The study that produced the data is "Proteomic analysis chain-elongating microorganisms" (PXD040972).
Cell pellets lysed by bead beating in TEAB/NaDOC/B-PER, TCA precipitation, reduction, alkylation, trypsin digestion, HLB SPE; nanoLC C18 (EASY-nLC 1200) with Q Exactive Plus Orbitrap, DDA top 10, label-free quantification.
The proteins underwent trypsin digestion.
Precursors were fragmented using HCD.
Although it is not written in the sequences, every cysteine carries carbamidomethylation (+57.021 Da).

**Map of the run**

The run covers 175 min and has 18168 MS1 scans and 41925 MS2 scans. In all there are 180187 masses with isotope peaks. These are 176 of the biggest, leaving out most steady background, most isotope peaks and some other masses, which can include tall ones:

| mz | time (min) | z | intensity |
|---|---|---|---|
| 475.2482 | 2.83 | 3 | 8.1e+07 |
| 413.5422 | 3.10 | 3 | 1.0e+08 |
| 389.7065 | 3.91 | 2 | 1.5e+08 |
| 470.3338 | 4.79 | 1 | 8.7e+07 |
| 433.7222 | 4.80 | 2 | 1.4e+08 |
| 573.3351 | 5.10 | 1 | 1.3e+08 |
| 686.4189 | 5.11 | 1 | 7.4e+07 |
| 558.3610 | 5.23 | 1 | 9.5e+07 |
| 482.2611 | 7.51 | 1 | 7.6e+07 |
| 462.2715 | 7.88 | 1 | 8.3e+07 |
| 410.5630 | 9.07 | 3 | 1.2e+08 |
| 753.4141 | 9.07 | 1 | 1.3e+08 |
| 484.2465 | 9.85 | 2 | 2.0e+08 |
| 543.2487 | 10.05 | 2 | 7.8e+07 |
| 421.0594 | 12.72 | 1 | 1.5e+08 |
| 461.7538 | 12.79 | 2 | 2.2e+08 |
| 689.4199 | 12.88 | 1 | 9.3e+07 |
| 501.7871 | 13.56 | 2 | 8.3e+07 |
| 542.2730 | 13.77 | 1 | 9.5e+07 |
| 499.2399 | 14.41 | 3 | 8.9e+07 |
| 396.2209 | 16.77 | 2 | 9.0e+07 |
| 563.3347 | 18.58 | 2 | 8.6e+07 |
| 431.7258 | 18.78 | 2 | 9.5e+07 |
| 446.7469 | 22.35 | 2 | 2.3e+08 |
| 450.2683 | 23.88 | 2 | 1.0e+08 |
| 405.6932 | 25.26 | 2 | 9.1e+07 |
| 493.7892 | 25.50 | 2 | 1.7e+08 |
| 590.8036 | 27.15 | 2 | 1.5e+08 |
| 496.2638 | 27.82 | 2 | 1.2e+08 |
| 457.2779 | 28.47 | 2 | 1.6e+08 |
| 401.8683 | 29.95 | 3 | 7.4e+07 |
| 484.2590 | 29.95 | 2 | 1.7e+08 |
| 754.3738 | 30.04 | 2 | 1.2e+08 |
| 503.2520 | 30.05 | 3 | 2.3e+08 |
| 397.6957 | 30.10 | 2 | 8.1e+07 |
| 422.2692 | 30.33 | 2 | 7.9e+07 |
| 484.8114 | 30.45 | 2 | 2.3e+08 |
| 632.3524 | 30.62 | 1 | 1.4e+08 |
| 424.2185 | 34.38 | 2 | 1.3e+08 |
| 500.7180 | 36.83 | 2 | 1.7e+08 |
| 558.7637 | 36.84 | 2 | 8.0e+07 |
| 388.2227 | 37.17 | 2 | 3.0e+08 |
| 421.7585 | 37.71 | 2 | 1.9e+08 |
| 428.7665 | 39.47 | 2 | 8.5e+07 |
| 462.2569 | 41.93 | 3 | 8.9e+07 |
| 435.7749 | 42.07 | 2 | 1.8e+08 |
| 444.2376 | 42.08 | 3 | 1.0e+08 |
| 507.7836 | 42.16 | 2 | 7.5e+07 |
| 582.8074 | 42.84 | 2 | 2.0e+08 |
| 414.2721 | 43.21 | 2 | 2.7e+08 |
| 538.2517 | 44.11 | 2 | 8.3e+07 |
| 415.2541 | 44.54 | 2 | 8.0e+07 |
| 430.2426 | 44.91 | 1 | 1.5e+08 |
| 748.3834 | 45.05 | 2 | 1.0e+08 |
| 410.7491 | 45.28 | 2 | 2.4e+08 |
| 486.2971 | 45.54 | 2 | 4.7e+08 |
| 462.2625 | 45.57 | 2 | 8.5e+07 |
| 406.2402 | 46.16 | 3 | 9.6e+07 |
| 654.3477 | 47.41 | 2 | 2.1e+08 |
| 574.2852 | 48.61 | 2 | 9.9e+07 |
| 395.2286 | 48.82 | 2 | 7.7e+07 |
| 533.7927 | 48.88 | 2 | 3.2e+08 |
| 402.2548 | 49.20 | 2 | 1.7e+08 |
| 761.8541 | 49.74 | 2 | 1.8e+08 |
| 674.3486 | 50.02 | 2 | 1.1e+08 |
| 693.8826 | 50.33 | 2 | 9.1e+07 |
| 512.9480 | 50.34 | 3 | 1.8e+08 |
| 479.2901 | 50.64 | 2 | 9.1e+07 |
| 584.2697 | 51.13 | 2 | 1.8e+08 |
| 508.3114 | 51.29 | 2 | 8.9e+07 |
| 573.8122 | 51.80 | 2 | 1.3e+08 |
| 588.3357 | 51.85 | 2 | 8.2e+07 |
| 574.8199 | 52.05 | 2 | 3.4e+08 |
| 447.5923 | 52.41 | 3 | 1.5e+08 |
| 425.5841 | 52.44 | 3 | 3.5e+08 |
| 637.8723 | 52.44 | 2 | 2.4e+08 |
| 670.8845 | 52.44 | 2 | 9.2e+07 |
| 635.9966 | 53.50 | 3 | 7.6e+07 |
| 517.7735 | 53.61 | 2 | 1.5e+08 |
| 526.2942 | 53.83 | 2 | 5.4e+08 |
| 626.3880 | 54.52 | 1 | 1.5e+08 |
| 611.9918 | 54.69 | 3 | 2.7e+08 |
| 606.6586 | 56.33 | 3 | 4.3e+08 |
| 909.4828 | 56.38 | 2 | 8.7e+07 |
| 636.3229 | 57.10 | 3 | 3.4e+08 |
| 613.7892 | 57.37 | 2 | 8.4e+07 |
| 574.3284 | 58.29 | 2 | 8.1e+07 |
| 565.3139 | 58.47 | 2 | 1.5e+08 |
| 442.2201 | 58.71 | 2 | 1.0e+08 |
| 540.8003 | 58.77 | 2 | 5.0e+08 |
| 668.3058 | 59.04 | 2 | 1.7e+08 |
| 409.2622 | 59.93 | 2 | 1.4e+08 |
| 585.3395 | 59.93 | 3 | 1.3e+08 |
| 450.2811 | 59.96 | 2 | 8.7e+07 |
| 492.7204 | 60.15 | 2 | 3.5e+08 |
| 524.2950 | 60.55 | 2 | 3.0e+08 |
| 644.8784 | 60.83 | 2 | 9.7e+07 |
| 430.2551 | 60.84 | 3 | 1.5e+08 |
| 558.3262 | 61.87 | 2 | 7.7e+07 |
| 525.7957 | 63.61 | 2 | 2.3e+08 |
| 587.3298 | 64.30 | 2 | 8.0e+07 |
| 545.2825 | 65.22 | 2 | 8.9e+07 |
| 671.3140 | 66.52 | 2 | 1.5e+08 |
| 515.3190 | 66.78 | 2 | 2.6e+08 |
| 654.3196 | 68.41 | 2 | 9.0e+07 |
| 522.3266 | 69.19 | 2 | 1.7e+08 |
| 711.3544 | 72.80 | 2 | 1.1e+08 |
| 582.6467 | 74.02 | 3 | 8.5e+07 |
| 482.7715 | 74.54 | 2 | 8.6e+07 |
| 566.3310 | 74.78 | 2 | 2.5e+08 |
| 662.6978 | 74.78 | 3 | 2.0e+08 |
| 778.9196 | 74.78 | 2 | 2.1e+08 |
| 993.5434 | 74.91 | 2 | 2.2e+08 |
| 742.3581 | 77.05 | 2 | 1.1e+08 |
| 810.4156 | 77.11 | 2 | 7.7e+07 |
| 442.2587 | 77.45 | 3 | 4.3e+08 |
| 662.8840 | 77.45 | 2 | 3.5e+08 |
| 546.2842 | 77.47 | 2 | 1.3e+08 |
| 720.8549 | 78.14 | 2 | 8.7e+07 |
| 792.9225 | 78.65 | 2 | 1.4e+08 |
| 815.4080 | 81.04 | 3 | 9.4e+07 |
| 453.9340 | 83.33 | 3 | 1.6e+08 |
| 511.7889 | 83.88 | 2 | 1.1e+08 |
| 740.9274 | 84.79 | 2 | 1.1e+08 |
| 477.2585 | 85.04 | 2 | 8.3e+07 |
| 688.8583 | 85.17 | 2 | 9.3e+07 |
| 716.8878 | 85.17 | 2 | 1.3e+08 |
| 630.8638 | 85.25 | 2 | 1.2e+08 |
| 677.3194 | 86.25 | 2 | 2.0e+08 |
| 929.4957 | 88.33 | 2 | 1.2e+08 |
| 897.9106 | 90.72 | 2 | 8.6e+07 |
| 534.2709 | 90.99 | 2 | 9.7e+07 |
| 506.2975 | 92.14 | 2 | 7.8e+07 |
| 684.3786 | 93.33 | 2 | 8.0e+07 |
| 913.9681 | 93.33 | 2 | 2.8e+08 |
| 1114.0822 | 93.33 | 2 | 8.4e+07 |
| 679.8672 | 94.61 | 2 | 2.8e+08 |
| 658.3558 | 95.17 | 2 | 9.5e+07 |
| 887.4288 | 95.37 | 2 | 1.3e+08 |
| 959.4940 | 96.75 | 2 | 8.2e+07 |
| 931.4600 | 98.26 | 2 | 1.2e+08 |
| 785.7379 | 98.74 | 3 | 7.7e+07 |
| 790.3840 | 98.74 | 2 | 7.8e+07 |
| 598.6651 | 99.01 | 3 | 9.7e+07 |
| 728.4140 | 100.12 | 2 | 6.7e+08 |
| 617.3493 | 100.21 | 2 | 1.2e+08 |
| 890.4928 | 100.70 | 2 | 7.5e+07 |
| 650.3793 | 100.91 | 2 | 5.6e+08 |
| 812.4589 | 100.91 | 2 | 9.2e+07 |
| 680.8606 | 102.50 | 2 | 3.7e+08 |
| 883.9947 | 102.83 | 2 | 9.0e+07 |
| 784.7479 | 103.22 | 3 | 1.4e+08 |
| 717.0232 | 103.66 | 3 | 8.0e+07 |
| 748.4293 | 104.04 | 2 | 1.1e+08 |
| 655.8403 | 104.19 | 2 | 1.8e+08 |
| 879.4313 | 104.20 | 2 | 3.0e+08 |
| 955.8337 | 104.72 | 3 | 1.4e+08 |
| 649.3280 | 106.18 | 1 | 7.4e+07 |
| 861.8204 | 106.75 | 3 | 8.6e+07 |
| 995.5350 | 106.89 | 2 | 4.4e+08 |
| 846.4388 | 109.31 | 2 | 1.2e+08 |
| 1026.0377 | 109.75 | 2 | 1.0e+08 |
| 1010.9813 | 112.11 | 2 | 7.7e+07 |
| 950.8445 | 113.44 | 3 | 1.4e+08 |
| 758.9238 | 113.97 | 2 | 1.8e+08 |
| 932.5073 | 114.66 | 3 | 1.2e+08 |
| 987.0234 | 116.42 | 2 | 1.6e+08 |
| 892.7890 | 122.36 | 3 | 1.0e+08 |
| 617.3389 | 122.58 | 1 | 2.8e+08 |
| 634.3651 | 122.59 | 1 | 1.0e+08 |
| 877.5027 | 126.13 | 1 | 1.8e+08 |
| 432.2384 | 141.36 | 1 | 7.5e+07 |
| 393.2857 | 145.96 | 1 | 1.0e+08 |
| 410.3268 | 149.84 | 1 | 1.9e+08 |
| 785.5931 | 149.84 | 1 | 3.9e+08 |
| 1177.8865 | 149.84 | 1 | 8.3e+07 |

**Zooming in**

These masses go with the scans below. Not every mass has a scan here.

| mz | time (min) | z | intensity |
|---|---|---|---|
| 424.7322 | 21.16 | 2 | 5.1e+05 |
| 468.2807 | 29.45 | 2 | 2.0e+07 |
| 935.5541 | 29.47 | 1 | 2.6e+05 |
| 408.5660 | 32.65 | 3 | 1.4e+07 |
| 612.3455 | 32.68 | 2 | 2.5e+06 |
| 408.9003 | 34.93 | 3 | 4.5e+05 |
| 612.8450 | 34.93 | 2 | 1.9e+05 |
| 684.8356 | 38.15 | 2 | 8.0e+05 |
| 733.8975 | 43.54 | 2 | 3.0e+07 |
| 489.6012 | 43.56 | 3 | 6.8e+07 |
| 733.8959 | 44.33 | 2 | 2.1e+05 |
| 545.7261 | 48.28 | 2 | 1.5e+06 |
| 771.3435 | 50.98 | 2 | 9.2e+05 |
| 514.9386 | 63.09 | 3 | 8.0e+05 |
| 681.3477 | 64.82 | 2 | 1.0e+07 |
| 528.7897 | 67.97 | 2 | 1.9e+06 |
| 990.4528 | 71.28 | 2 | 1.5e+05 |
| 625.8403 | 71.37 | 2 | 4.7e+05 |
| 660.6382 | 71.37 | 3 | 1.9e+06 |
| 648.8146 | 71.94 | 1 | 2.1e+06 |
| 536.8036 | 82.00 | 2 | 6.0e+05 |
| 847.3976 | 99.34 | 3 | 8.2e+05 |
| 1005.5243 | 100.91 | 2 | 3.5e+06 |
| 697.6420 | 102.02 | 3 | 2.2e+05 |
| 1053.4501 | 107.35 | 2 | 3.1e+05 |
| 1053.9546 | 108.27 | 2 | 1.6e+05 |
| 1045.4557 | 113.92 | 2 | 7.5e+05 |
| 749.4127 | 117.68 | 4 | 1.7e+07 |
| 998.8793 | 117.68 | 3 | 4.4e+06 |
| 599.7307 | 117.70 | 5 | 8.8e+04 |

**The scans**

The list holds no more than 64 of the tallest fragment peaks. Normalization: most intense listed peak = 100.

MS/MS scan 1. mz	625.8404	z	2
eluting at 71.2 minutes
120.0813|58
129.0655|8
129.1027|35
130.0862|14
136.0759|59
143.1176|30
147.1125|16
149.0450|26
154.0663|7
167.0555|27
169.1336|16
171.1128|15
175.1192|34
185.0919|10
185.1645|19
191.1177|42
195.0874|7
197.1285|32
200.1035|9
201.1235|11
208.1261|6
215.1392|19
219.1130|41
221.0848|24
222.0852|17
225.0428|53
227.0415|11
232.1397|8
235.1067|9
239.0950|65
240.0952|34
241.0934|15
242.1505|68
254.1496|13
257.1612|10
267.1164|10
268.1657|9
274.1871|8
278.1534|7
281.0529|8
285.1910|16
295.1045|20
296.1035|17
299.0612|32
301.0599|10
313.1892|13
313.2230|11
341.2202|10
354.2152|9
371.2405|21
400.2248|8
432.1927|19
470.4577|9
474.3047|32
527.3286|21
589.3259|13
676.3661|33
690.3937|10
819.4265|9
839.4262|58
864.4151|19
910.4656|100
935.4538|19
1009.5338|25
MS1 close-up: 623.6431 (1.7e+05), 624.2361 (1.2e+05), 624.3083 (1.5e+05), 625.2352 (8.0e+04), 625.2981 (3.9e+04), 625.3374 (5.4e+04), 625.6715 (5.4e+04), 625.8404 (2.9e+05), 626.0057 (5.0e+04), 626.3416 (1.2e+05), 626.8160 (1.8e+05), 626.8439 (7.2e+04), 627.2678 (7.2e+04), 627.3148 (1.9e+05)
Annotated peaks: y1 +R = 175.12, y2 +V = 274.19, y4 +SI = 474.30, y5 +D = 589.33, y6 +S = 676.37, y7 +Y = 839.43, y8 +A = 910.47, y9 +V = 1009.53, b2 +AG = 129.07, b3 +L = 242.15, b4 +V = 341.22, b9 = 864.42, y2-NH3 = 257.16, a4 = 313.22, Imm-Y = 136.08
Candidates:
- AGLVAYSDSIVR	confident, 99%

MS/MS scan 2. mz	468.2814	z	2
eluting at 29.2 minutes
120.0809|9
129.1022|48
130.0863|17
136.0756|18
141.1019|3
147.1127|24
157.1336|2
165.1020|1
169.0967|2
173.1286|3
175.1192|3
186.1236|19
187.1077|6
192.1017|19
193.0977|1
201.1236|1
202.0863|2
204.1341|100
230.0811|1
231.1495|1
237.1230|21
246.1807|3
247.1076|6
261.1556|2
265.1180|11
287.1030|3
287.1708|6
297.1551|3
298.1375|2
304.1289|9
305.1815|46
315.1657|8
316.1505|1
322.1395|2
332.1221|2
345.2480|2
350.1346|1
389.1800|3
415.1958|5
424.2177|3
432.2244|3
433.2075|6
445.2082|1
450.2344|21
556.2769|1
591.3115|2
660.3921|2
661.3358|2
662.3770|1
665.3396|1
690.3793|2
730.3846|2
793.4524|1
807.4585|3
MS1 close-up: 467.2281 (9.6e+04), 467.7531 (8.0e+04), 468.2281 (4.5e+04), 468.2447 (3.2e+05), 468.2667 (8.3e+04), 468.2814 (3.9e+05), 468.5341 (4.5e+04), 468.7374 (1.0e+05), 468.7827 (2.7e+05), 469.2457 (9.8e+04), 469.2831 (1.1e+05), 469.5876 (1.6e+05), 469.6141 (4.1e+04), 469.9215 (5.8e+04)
Annotated peaks: y1 +K = 147.11, y2 +V = 246.18, y3 +V = 345.25, y6 +DSI = 660.39, y7 +F = 807.46, b5 = 591.31, b6 +V = 690.38, y1-H2O = 129.10, y1-NH3 = 130.09, Imm-F = 120.08
Candidates:
- KFDSIVVK	probable, 90%

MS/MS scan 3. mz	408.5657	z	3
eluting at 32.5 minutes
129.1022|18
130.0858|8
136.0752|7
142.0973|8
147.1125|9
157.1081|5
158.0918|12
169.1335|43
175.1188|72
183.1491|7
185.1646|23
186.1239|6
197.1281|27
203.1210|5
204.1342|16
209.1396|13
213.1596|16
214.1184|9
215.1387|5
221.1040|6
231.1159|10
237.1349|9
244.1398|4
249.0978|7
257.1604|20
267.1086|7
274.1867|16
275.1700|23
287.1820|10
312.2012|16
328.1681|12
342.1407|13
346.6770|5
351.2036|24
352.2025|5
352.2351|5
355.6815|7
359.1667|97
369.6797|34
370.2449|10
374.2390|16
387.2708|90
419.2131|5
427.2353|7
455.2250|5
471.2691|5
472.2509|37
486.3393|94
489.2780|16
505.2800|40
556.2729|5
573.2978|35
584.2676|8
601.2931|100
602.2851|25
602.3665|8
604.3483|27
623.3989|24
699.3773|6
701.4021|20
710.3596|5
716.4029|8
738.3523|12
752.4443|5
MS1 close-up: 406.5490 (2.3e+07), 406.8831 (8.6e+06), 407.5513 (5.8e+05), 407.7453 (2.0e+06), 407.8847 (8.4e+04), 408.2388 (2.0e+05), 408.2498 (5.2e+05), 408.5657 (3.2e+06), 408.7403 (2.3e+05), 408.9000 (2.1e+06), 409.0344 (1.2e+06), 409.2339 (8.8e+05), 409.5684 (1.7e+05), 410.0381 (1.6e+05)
Annotated peaks: y1 +R = 175.12, y2 +V = 274.19, y3 +L = 387.27, y4 +V = 486.34, y5 +H = 623.40, y5++ = 312.20, y6 +E = 752.44, b2 +RS = 244.14, b3 +D = 359.17, b4 +I = 472.25, b5 +E = 601.29, b6 +H = 738.35, b6++ = 369.68, b7++ +V = 419.21, y1-H2O = 157.11, y1-NH3 = 158.09, y2-NH3 = 257.16, y3-NH3 = 370.24, b3-NH3 = 342.14, b4-NH3 = 455.23, b5-NH3 = 584.27, a5 = 573.30, a6 = 710.36, internal VL-CO = 185.16, internal HV-CO = 209.14, internal VL = 213.16, internal HV = 237.13, internal EH-H2O = 249.10, internal EH = 267.11
Candidates:
- RSDIEHVLVR	confident, 99%

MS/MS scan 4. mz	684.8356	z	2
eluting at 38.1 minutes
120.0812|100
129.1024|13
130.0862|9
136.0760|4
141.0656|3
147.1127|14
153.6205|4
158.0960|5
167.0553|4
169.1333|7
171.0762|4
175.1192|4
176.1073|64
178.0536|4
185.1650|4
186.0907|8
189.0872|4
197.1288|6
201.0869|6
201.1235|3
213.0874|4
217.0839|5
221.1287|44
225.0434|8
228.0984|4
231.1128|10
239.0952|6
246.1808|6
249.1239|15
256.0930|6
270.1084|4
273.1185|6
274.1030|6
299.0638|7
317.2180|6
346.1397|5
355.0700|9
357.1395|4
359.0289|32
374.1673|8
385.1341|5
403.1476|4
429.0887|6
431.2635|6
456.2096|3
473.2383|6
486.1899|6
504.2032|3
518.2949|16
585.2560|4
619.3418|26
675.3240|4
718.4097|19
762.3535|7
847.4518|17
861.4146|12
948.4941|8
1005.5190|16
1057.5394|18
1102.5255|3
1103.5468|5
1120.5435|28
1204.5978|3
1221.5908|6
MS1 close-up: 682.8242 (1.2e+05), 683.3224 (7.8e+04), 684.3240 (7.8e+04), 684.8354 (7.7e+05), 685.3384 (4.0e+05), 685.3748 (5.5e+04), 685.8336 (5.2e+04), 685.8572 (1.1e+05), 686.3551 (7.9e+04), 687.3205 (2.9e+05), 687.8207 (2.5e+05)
Annotated peaks: y1 +K = 147.11, y2 +V = 246.18, y3 +A = 317.22, y4 +N = 431.26, y5 +S = 518.29, y6 +T = 619.34, y7 +V = 718.41, y8 +E = 847.45, y9 +T = 948.49, y10 +G = 1005.52, y11 +D = 1120.54, y12 +T = 1221.59, b2 +FT = 249.12, y1-H2O = 129.10, y1-NH3 = 130.09, y11-H2O = 1102.53, b2-H2O = 231.11, b3-H2O = 346.14, b5-H2O = 504.20, a2 = 221.13, internal TS-H2O = 171.08, internal TS = 189.09, internal VT = 201.12, internal TD = 217.08, internal TDG-H2O = 256.09, internal SNA = 273.12, internal TDG = 274.10, internal TSNA = 374.17, internal DGTE = 403.15, Imm-F = 120.08
Candidates:
- FTDGTEVTSNAVK	confident, 99%

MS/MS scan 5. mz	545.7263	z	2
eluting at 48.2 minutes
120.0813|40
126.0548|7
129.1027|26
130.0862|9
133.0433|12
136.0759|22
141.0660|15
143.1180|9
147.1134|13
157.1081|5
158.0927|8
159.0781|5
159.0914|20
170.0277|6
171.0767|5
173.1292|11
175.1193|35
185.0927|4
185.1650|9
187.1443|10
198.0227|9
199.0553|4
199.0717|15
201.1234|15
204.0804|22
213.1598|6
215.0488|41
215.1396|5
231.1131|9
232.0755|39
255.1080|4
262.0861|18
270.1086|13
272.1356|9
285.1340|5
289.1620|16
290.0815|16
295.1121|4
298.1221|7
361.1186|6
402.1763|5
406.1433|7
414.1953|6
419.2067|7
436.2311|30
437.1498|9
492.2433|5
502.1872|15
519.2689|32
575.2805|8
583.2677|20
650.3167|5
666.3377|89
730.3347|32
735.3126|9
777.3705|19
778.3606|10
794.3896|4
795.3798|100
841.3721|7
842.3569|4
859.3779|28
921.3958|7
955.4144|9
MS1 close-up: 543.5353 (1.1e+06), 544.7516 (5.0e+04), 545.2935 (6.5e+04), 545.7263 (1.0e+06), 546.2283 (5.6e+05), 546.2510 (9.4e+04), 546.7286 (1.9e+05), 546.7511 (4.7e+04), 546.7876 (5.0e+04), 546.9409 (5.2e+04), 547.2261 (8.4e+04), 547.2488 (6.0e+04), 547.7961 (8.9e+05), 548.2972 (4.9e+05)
Annotated peaks: y1 +R = 175.12, y2 +N = 289.16, y3 +F = 436.23, y4 +M[Oxidation] = 583.27, y5 +F = 730.33, y6 +E = 859.38, b2 +AC = 232.08, b3 +E = 361.12, y1-H2O = 157.11, y1-NH3 = 158.09, y2-NH3 = 272.14, y3-NH3 = 419.21, y4-CH4SO = 519.27, y5-CH4SO = 666.34, y6-CH4SO = 795.38, y6-H2O = 841.37, y6-NH3 = 842.36, y7-CH4SO = 955.41, a2 = 204.08, internal CEF = 437.15, Imm-F = 120.08, Imm-C(cam) = 133.04
Candidates:
- ACEFM[Oxidation]FNR	confident, 99%

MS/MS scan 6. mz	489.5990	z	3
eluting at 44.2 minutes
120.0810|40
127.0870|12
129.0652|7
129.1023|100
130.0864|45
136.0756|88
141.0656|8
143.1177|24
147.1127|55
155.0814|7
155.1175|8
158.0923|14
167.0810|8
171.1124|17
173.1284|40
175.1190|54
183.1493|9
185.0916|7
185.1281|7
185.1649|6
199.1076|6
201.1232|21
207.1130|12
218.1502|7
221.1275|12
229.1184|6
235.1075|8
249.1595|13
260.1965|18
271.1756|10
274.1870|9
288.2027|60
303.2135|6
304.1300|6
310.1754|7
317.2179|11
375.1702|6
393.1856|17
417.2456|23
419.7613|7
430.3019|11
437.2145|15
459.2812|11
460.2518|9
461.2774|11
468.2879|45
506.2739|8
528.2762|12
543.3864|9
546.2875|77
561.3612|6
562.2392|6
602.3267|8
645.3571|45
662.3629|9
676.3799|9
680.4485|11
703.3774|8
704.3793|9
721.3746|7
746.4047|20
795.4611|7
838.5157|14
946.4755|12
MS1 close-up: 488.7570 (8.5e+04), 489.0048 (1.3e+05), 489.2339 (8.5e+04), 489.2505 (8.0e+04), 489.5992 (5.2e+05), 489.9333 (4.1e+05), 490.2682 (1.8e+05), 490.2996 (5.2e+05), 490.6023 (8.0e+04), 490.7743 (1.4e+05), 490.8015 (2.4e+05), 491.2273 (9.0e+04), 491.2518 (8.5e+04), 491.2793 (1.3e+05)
Annotated peaks: y1 +R = 175.12, y2 +I = 288.20, y3 +E = 417.25, y4 +E = 546.29, y5 +V = 645.36, y6 +T = 746.40, y1-NH3 = 158.09, y2-NH3 = 271.18, y4-H2O = 528.28, b6-H2O = 602.33, b7-H2O = 703.38, Imm-Y = 136.08
Candidates:
- KVAYGTTTVEEIR	confident, 99%

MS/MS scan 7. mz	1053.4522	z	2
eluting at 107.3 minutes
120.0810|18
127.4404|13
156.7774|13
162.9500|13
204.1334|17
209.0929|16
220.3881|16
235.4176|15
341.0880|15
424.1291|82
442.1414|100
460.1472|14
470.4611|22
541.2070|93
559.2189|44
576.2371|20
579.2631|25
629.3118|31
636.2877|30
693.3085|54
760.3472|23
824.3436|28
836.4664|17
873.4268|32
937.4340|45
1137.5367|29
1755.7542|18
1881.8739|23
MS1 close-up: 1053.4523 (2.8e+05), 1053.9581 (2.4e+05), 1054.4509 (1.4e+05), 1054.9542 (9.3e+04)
Annotated peaks: y2 +GK = 204.13, y5 +PMM[Oxidation] = 579.26, y6 +G = 636.29, y7 +G = 693.31, y8 +M = 824.34, y9 +I = 937.43, y11 +TV = 1137.54, b6 = 576.24, b17 = 1755.75, y7-CH4SO = 629.31, y8-CH4SO = 760.35, y9-CH4SO = 873.43, y19-CH4SO = 1881.87
Candidates:
- CGGTTVDDYTVIMGGPMM[Oxidation]GK	possible, 45%
- CGGTTVDDYTVIMGGPM[Oxidation]MGK	possible, 45%
These differ only in where the modification sits.

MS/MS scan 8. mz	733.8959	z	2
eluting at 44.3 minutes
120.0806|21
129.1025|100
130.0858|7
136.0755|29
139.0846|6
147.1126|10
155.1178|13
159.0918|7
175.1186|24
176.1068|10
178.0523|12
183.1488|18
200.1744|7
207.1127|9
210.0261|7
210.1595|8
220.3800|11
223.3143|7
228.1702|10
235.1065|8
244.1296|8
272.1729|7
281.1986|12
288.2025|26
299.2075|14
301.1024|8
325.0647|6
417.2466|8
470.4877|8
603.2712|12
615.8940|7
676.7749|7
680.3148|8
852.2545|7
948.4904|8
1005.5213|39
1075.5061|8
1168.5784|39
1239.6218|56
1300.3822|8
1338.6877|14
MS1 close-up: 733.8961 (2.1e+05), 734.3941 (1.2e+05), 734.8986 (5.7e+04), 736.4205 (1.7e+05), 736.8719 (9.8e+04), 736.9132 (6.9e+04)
The same neutral mass as scan 6, in a different charge state and at about the same time. Recurring here: that scan's y1, y2 and y3.
Annotated peaks: y1 +R = 175.12, y2 +I = 288.20, y3 +E = 417.25, y8 = 948.49, y9 +G = 1005.52, y10 +Y = 1168.58, y11 +A = 1239.62, y12 +V = 1338.69, b2 +KV = 228.17, b3 +A = 299.21, b2-H2O = 210.16, b3-H2O = 281.20, a2 = 200.17, internal AY-CO = 207.11, internal AY = 235.11, Imm-Y = 136.08
Candidates:
- KVAYGTTTVEEIR	confident, 99%

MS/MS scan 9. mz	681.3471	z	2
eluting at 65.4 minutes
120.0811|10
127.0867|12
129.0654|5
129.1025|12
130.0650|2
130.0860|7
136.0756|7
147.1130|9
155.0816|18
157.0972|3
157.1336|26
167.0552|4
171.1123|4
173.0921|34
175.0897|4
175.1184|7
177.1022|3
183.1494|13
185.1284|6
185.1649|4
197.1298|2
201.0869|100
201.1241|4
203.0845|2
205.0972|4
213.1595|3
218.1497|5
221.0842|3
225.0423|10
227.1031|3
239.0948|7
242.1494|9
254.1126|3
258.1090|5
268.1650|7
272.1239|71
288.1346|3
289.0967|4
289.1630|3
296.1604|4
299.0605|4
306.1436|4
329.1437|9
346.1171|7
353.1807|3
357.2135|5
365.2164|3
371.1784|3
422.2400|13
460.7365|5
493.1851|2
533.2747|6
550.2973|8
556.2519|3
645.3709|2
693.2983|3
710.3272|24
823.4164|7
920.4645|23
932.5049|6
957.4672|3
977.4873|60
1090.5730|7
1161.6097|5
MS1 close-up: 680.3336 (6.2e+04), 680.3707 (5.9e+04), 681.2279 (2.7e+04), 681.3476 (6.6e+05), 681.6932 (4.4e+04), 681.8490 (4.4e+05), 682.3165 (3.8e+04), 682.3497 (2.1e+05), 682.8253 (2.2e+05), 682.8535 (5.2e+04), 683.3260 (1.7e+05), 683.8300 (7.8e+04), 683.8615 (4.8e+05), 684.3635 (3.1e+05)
Annotated peaks: y1 +K = 147.11, y2 +A = 218.15, y3 +F = 365.22, y4 +G = 422.24, y5 +Q = 550.30, y6 +C = 710.33, y7 +I = 823.42, y8 +P = 920.46, y8++ = 460.74, y9 +G = 977.49, y10 +I = 1090.57, y11 +A = 1161.61, b2 +AE = 201.09, b3 +A = 272.12, y1-H2O = 129.10, y1-NH3 = 130.09, y2-NH3 = 201.12, y5-NH3 = 533.27, y6-NH3 = 693.30, b3-H2O = 254.11, a2 = 173.09, internal GP-CO = 127.09, internal GP = 155.08, internal AI-CO = 157.13, internal IG = 171.11, internal GF-CO = 177.10, internal AI = 185.13, internal GF = 205.10, internal AIG = 242.15, internal IGP = 268.17, internal CQ = 289.10, internal CQG = 346.12, internal CQGF = 493.19, internal PICQG = 556.25, Imm-F = 120.08
Candidates:
- AEAIGPICQGFAK	confident, 99%

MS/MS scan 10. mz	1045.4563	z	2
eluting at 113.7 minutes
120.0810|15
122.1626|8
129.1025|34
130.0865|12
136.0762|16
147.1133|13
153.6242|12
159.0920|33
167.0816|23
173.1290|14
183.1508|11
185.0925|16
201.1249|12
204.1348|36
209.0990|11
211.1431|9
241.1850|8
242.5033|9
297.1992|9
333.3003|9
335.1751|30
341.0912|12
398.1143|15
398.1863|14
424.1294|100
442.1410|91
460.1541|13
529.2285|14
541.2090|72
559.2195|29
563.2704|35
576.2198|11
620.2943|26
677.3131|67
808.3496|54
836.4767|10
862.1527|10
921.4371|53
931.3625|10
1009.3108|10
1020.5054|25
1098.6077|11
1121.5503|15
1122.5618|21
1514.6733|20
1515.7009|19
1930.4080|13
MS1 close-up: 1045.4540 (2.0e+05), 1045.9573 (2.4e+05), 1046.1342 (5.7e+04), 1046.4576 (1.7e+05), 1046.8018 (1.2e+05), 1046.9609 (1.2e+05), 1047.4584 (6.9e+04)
Annotated peaks: y1 +K = 147.11, y2 +G = 204.13, y3 +M = 335.18, y5 +PM = 563.27, y6 +G = 620.29, y7 +G = 677.31, y8 +M = 808.35, y9 +I = 921.44, y10 +V = 1020.51, y11 +T = 1121.55, y14 +DDY = 1514.67, y1-H2O = 129.10, y1-NH3 = 130.09, Imm-Y = 136.08
Candidates:
- CGGTTVDDYTVIMGGPMMGK	confident, 99%

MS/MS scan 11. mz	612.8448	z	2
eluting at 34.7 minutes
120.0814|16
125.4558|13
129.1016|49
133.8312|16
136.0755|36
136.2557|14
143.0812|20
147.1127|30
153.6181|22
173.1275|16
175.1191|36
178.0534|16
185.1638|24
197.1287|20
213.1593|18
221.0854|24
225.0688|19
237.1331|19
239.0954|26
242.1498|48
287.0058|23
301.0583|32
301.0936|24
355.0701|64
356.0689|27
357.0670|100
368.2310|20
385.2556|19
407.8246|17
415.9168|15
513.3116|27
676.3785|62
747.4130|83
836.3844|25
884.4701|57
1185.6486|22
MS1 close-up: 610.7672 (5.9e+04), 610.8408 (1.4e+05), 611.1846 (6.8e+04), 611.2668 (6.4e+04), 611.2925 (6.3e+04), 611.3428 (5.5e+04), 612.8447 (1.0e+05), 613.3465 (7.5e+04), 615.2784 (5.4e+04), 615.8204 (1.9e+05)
Annotated peaks: y1 +R = 175.12, y3 +PL = 385.26, y5 +GA = 513.31, y6 +Y = 676.38, y7 +A = 747.41, y8 +H = 884.47, b2 +AA = 143.08, b3 +V = 242.15, y3-NH3 = 368.23, Imm-Y = 136.08
Candidates:
- AAVVHAYGAPLR	confident, 99%

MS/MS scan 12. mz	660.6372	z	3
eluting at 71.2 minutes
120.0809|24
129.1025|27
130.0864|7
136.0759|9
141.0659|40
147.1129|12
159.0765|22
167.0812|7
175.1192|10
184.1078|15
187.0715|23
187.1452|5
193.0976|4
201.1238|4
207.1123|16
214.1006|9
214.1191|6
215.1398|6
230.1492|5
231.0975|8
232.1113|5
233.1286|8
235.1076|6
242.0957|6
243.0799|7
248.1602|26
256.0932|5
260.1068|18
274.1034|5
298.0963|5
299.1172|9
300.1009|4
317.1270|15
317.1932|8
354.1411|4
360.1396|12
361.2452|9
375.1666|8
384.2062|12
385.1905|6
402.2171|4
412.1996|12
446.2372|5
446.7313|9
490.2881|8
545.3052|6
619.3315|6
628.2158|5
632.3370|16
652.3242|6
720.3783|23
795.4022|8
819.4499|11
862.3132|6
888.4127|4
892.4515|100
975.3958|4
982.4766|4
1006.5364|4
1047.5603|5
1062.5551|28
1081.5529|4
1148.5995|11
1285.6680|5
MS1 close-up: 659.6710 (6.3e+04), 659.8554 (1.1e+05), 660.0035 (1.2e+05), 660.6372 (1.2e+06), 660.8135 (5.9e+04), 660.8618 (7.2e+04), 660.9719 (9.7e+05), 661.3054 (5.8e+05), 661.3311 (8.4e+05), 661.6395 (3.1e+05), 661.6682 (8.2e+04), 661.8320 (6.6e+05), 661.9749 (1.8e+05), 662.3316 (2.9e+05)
Annotated peaks: y1 +K = 147.11, y2 +T = 248.16, y3 +I = 361.25, y4 +E = 490.29, y5 +E = 619.33, y6 +T = 720.38, y7 +V = 819.45, y9 +DI = 1047.56, y10 +T = 1148.60, y11 +H = 1285.67, b2 +AD = 187.07, b3 +S = 274.10, y1-H2O = 129.10, y1-NH3 = 130.09, y2-H2O = 230.15, y15-H2O++ = 888.41, b3-H2O = 256.09, a2 = 159.08, internal HTD = 354.14, internal TEE = 360.14, Imm-F = 120.08
Candidates:
- ADSFNCHTDIVTEEITK	confident, 99%

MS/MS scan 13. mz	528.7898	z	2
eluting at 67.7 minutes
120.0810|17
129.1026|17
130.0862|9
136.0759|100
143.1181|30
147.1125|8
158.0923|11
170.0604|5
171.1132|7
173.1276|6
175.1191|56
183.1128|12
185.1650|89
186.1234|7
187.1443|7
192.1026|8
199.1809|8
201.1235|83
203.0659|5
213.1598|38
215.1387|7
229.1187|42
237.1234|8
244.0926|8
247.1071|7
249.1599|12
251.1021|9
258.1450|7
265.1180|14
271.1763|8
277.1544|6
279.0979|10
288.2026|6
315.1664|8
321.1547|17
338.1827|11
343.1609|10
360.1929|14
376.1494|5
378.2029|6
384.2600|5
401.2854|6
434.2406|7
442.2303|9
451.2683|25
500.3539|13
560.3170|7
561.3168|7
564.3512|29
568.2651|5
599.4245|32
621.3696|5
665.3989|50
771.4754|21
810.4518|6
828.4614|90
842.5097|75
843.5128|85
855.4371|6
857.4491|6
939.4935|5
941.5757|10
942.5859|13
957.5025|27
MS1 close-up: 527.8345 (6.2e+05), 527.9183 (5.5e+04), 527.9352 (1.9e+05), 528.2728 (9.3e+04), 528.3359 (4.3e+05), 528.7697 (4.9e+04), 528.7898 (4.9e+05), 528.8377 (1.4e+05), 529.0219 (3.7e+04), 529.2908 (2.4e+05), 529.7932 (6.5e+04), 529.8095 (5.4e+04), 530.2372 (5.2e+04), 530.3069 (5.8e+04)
Annotated peaks: y1 +R = 175.12, y2 +Y = 338.18, y3 +L = 451.27, y4 +I = 564.35, y5 +T = 665.40, y6 +Y = 828.46, y7 +E = 957.50, b2 +VE = 229.12, y1-NH3 = 158.09, y2-NH3 = 321.15, y3-NH3 = 434.24, y6-H2O = 810.45, y7-H2O = 939.49, a2 = 201.12, internal TI-CO = 187.14, internal TI = 215.14, internal YT-CO = 237.12, internal YT-H2O = 247.11, internal LY-CO = 249.16, internal YT = 265.12, internal LY = 277.15, internal YTI-H2O = 360.19, internal YTI = 378.20, Imm-Y = 136.08
Candidates:
- VEYTILYR	confident, 99%
Probably co-isolated: IVAGDVVIIR, charge 2, m/z 527.84; its peaks: b2 = 213.16, y2 = 288.20, y3 = 401.29, y4 = 500.35, y5 = 599.42, y7 = 771.48, y8 = 842.51, y9 = 941.58

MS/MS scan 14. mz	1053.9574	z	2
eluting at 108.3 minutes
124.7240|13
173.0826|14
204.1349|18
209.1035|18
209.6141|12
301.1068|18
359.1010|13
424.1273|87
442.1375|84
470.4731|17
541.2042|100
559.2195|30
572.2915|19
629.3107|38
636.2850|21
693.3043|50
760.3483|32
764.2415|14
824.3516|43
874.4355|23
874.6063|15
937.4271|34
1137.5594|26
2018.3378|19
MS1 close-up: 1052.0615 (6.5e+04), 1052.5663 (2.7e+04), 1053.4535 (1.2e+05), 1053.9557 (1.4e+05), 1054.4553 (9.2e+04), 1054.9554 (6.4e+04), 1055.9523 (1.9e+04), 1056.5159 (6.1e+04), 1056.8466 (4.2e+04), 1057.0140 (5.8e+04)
Annotated peaks: y2 +GK = 204.13, y6 = 636.29, y7 +G = 693.30, y8 +M = 824.35, y9 +I = 937.43, y11 +TV = 1137.56, y6-CH4SO = 572.29, y7-CH4SO = 629.31, y8-CH4SO = 760.35
Candidates:
- CGGTTVDDYTVIMGGPMM[Oxidation]GK as its M+1 isotope	possible, 45%
- CGGTTVDDYTVIMGGPM[Oxidation]MGK as its M+1 isotope	possible, 45%
These differ only in where the modification sits.

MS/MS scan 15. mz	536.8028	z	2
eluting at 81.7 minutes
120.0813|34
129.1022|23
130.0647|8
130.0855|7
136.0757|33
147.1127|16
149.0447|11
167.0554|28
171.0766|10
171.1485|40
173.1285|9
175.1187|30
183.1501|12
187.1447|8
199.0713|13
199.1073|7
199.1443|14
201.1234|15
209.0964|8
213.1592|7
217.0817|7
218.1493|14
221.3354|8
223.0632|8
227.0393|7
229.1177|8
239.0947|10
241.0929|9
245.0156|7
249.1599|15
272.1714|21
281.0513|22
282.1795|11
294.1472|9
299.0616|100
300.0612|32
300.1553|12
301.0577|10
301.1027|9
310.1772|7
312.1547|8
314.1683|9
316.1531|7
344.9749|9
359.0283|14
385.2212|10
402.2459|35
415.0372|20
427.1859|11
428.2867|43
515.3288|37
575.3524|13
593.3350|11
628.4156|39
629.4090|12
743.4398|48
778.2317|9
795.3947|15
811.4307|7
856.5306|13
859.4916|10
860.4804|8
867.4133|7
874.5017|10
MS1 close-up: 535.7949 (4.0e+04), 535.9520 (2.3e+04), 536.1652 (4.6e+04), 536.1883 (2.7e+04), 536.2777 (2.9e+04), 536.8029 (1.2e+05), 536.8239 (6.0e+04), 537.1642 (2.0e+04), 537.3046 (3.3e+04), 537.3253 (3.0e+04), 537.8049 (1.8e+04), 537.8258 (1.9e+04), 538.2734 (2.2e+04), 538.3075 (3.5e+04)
Annotated peaks: y1 +R = 175.12, y3 +NI = 402.25, y4 +I = 515.33, y5 +L = 628.42, y6 +D = 743.44, y7 +L = 856.53, b2 +ES = 217.08, y3-NH3 = 385.22, b2-H2O = 199.07, b3-H2O = 312.15, b4-H2O = 427.19
Candidates:
- ESLDLINIR	confident, 99%

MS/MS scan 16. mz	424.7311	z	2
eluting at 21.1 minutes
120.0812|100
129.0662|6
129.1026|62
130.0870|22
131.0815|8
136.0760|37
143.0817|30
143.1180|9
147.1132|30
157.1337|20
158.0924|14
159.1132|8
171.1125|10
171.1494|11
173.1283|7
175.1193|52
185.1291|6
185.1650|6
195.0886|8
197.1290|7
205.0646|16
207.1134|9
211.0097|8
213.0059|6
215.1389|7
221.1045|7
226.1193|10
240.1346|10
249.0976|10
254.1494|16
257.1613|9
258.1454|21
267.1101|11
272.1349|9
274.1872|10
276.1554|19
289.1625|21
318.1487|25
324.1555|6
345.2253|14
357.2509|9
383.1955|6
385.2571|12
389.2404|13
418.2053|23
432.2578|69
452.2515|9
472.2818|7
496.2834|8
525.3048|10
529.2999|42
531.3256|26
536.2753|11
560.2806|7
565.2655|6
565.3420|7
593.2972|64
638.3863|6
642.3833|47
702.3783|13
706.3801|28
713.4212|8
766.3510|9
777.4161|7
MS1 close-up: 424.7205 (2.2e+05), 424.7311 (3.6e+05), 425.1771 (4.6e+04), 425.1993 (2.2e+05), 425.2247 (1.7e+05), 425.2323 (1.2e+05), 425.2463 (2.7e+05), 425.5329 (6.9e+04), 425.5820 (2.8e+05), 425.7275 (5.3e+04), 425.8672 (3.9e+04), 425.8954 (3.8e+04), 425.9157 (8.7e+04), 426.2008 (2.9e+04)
Annotated peaks: y1 +K = 147.11, y2 +E = 276.16, y3 +I = 389.24, y4 +M[Oxidation] = 536.28, y5 +G = 593.30, y6 +L = 706.38, y7 +A = 777.42, b2 +AA = 143.08, y1-H2O = 129.10, y1-NH3 = 130.09, y2-H2O = 258.15, y5-CH4SO = 529.30, y6-CH4SO = 642.38, y7-CH4SO = 713.42, internal LGM[Oxidation] = 318.15
Candidates:
- AALGM[Oxidation]IEK	confident, 99%

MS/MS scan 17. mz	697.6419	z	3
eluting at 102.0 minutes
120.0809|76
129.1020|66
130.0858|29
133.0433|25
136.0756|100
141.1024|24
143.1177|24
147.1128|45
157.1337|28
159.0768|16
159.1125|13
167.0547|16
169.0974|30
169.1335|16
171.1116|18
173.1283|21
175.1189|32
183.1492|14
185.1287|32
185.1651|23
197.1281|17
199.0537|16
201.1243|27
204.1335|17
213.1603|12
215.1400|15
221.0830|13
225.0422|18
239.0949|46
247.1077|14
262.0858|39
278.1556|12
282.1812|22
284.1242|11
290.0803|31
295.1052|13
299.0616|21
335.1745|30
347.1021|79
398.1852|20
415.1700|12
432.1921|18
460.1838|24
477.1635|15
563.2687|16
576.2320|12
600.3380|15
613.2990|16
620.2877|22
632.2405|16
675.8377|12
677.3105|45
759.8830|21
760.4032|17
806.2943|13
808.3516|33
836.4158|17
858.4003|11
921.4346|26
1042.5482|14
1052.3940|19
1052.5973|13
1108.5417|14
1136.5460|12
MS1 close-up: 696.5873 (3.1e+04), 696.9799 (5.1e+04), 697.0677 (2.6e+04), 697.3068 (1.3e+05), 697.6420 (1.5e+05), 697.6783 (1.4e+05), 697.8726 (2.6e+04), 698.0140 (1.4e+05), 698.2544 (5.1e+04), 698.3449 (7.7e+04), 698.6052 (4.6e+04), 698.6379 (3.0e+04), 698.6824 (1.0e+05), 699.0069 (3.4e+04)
Annotated peaks: y1 +K = 147.11, y2 +G = 204.13, y3 +M = 335.17, y5 +PM = 563.27, y6 +G = 620.29, y7 +G = 677.31, y8 +M = 808.35, y9 +I = 921.43, b8 = 806.29, y1-H2O = 129.10, y1-NH3 = 130.09, b10-H2O = 1052.39, a1 = 133.04, Imm-Y = 136.08
Candidates:
- CGGTTVDDYTVIMGGPMMGK as its M+1 isotope	probable, 90%

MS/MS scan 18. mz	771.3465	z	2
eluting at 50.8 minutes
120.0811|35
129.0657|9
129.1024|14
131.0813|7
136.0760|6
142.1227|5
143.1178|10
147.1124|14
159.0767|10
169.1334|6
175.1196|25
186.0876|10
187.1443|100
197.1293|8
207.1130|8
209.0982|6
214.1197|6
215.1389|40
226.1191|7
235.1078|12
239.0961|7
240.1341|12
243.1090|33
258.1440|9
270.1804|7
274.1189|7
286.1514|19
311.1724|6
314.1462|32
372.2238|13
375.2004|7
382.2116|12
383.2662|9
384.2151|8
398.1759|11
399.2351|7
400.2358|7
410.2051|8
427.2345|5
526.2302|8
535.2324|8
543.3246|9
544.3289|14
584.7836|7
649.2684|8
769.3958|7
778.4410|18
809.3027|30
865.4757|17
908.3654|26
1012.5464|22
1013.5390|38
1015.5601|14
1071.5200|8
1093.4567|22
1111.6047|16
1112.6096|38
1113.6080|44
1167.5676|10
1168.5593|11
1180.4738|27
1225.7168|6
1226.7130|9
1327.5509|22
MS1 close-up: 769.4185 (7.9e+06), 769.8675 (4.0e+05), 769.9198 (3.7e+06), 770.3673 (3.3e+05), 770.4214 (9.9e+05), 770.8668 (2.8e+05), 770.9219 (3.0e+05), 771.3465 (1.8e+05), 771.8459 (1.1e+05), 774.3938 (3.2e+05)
Annotated peaks: y1 +R = 175.12, y3 +AE = 375.20, y4 +C = 535.23, y5 +N = 649.27, y6 +C = 809.30, y7 +V = 908.37, y9 +GQ = 1093.46, y10 +S = 1180.47, y11 +F = 1327.55, b2 +TI = 215.14, y2-H2O = 286.15, b2-H2O = 197.13, a2 = 187.14, Imm-F = 120.08
Candidates:
- TIFSGQVCNCAER	confident, 99%

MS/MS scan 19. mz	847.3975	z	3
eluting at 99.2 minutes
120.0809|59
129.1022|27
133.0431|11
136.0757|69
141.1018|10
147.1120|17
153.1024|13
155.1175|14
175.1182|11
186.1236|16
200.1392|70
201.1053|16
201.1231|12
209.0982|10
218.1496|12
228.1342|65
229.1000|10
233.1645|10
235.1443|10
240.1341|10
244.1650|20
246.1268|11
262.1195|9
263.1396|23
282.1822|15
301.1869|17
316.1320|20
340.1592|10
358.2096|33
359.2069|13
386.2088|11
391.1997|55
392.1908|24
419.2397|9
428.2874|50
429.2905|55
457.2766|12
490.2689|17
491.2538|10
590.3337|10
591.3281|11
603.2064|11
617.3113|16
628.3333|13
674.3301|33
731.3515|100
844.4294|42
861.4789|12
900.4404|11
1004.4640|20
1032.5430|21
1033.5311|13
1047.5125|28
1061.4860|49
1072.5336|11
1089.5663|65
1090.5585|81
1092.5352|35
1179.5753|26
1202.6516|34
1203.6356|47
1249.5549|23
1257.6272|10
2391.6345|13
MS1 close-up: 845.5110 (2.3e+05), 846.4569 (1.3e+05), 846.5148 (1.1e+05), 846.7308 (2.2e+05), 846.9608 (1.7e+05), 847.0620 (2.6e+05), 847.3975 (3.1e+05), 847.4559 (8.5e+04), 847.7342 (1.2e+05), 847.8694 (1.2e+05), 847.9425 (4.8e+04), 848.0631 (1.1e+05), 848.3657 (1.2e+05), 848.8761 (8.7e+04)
Annotated peaks: y1 +K = 147.11, y2 +P = 244.17, y3 +G = 301.19, y4 +G = 358.21, y5 +V = 457.28, y6 +C = 617.31, y7 +G = 674.33, y8 +G = 731.35, y9 +I = 844.43, y10 +C = 1004.46, y11 +G = 1061.49, y13 +GM = 1249.55, b4 = 386.21, b6 +EI = 628.33, b9 +SAN = 900.44, b10 +F = 1047.51, y1-H2O = 129.10, internal IGG = 228.13, Imm-F = 120.08, Imm-C(cam) = 133.04
Candidates:
- AEKGEISANFIEGMGCIGGCVGGPK as its M+2 isotope	confident, 98%

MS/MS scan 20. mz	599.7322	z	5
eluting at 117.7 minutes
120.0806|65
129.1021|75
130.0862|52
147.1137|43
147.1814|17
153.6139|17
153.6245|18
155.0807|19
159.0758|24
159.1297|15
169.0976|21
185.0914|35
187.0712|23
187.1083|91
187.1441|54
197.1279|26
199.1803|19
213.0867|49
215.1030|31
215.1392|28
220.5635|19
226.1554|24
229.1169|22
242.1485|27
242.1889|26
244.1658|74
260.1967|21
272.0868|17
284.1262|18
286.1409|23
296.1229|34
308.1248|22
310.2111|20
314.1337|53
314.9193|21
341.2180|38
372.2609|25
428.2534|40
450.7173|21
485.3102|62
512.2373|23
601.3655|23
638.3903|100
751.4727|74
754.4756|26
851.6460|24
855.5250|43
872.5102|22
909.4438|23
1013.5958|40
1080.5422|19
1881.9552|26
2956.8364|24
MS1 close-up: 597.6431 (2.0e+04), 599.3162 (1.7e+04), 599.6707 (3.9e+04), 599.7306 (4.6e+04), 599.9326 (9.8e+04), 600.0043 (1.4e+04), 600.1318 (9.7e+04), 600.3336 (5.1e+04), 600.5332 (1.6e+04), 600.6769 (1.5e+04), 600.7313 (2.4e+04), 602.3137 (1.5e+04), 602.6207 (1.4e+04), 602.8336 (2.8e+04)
Annotated peaks: y1 +K = 147.11, y2 +P = 244.17, y3 +K = 372.26, y7 = 855.53, y9 +SA = 1013.60, b2 +KL = 242.19, b4 +DA = 428.25, b6 +PI = 638.39, b7 +L = 751.47, y1-H2O = 129.10, y1-NH3 = 130.09, y2-H2O = 226.16, internal DAP = 284.13, internal TPD-H2O = 296.12, internal TPD = 314.13
Candidates:
- KLDAPILLTTPDTLSSDAESAIEQLKPK	probable, 90%

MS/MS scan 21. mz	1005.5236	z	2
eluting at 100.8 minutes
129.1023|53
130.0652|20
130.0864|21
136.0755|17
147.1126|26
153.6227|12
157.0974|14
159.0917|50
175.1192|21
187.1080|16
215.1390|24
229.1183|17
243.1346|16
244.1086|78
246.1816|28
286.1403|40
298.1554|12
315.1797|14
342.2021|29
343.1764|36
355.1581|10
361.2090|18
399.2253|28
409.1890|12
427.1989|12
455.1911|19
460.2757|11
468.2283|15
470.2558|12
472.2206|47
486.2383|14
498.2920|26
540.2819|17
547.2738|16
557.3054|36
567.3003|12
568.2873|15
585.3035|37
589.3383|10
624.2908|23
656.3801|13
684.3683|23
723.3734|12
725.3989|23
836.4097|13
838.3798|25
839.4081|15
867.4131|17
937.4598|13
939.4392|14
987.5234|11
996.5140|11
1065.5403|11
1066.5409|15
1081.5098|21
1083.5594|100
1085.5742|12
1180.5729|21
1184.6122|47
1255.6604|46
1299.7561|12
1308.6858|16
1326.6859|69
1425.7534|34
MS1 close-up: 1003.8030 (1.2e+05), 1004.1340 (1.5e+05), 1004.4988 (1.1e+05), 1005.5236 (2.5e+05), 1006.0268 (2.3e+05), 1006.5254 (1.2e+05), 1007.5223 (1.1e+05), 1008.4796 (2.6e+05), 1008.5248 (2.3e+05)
Annotated peaks: y1 +K = 147.11, y2 +V = 246.18, y3 +D = 361.21, y4 +V = 460.28, y6 +HQ = 725.40, y9 +PFN = 1083.56, y10 +T = 1184.61, y11 +A = 1255.66, y12 +A = 1326.69, y13 +V = 1425.75, b2 +WG = 244.11, b3 +V = 343.18, b4 +E = 472.22, b5 +L = 585.30, b6 +V = 684.37, y1-H2O = 129.10, y1-NH3 = 130.09, y9-H2O = 1065.54, y9-NH3 = 1066.54, y12-H2O = 1308.69, b5-H2O = 567.30, a3 = 315.18, a5 = 557.31, a6 = 656.38, prec-H2O++ = 996.51, internal GV = 157.10, internal EL-CO = 215.14, internal VE = 229.12, internal EL = 243.13, internal GVE = 286.14, internal VEL = 342.20, internal GVEL = 399.23, internal PFNHQ = 624.29, Imm-W = 159.09
Candidates:
- WGVELVAATPFNHQVDVK	confident, 99%

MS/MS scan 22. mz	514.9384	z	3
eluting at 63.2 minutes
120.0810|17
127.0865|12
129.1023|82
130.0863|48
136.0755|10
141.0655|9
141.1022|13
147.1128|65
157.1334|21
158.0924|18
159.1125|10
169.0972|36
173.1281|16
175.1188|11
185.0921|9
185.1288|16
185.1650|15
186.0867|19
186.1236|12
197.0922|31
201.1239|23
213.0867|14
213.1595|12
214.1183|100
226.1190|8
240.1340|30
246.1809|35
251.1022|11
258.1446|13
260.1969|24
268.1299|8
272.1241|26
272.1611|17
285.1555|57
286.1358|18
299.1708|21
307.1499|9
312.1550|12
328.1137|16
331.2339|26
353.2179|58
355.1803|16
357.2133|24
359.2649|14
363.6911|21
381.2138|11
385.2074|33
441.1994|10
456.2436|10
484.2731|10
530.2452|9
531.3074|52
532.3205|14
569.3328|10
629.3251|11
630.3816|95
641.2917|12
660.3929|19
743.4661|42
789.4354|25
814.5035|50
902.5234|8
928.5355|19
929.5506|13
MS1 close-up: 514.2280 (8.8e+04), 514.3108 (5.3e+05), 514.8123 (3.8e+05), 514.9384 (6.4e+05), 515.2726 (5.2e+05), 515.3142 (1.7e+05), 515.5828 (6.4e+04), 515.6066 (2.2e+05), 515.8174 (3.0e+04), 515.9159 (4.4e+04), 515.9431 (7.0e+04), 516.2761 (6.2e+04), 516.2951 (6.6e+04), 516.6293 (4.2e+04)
Annotated peaks: y1 +K = 147.11, y2 +L = 260.20, y3 +A = 331.23, y6 +ESI = 660.39, y7 +E = 789.44, y8 +L = 902.52, b2 +PD = 213.09, b3 +D = 328.11, b6 +KNA = 641.29, y1-H2O = 129.10, y1-NH3 = 130.09, a2 = 185.09
Candidates:
- PDDKNALEESIALK	confident, 99%

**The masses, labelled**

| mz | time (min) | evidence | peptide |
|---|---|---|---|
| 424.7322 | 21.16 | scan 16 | AALGM[Oxidation]IEK |
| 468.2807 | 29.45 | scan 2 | KFDSIVVK |
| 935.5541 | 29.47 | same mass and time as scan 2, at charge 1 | KFDSIVVK |
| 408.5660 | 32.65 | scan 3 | RSDIEHVLVR |
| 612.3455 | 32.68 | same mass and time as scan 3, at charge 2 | RSDIEHVLVR |
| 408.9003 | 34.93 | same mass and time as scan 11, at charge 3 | AAVVHAYGAPLR |
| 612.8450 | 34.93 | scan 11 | AAVVHAYGAPLR |
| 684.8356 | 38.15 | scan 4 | FTDGTEVTSNAVK |
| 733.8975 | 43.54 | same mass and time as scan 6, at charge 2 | KVAYGTTTVEEIR |
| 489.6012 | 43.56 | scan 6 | KVAYGTTTVEEIR |
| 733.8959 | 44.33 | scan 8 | KVAYGTTTVEEIR |
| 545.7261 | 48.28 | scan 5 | ACEFM[Oxidation]FNR |
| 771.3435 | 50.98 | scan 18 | TIFSGQVCNCAER |
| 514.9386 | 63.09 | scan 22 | PDDKNALEESIALK |
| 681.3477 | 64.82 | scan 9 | AEAIGPICQGFAK |
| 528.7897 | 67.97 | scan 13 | VEYTILYR |
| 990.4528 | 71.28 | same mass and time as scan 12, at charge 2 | ADSFNCHTDIVTEEITK |
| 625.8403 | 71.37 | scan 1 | AGLVAYSDSIVR |
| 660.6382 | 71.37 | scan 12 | ADSFNCHTDIVTEEITK |
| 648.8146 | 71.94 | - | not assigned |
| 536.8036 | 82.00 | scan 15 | ESLDLINIR |
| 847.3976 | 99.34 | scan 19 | AEKGEISANFIEGMGCIGGCVGGPK as its M+2 isotope |
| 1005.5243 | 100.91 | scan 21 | WGVELVAATPFNHQVDVK |
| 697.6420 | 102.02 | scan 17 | CGGTTVDDYTVIMGGPMMGK as its M+1 isotope |
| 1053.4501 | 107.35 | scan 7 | CGGTTVDDYTVIMGGPMM[Oxidation]GK (site uncertain) |
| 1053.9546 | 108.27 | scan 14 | CGGTTVDDYTVIMGGPMM[Oxidation]GK as its M+1 isotope (site uncertain) |
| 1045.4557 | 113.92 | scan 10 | CGGTTVDDYTVIMGGPMMGK |
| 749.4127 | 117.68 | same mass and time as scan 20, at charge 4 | KLDAPILLTTPDTLSSDAESAIEQLKPK |
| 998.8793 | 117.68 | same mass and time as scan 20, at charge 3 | KLDAPILLTTPDTLSSDAESAIEQLKPK |
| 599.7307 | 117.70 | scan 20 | KLDAPILLTTPDTLSSDAESAIEQLKPK |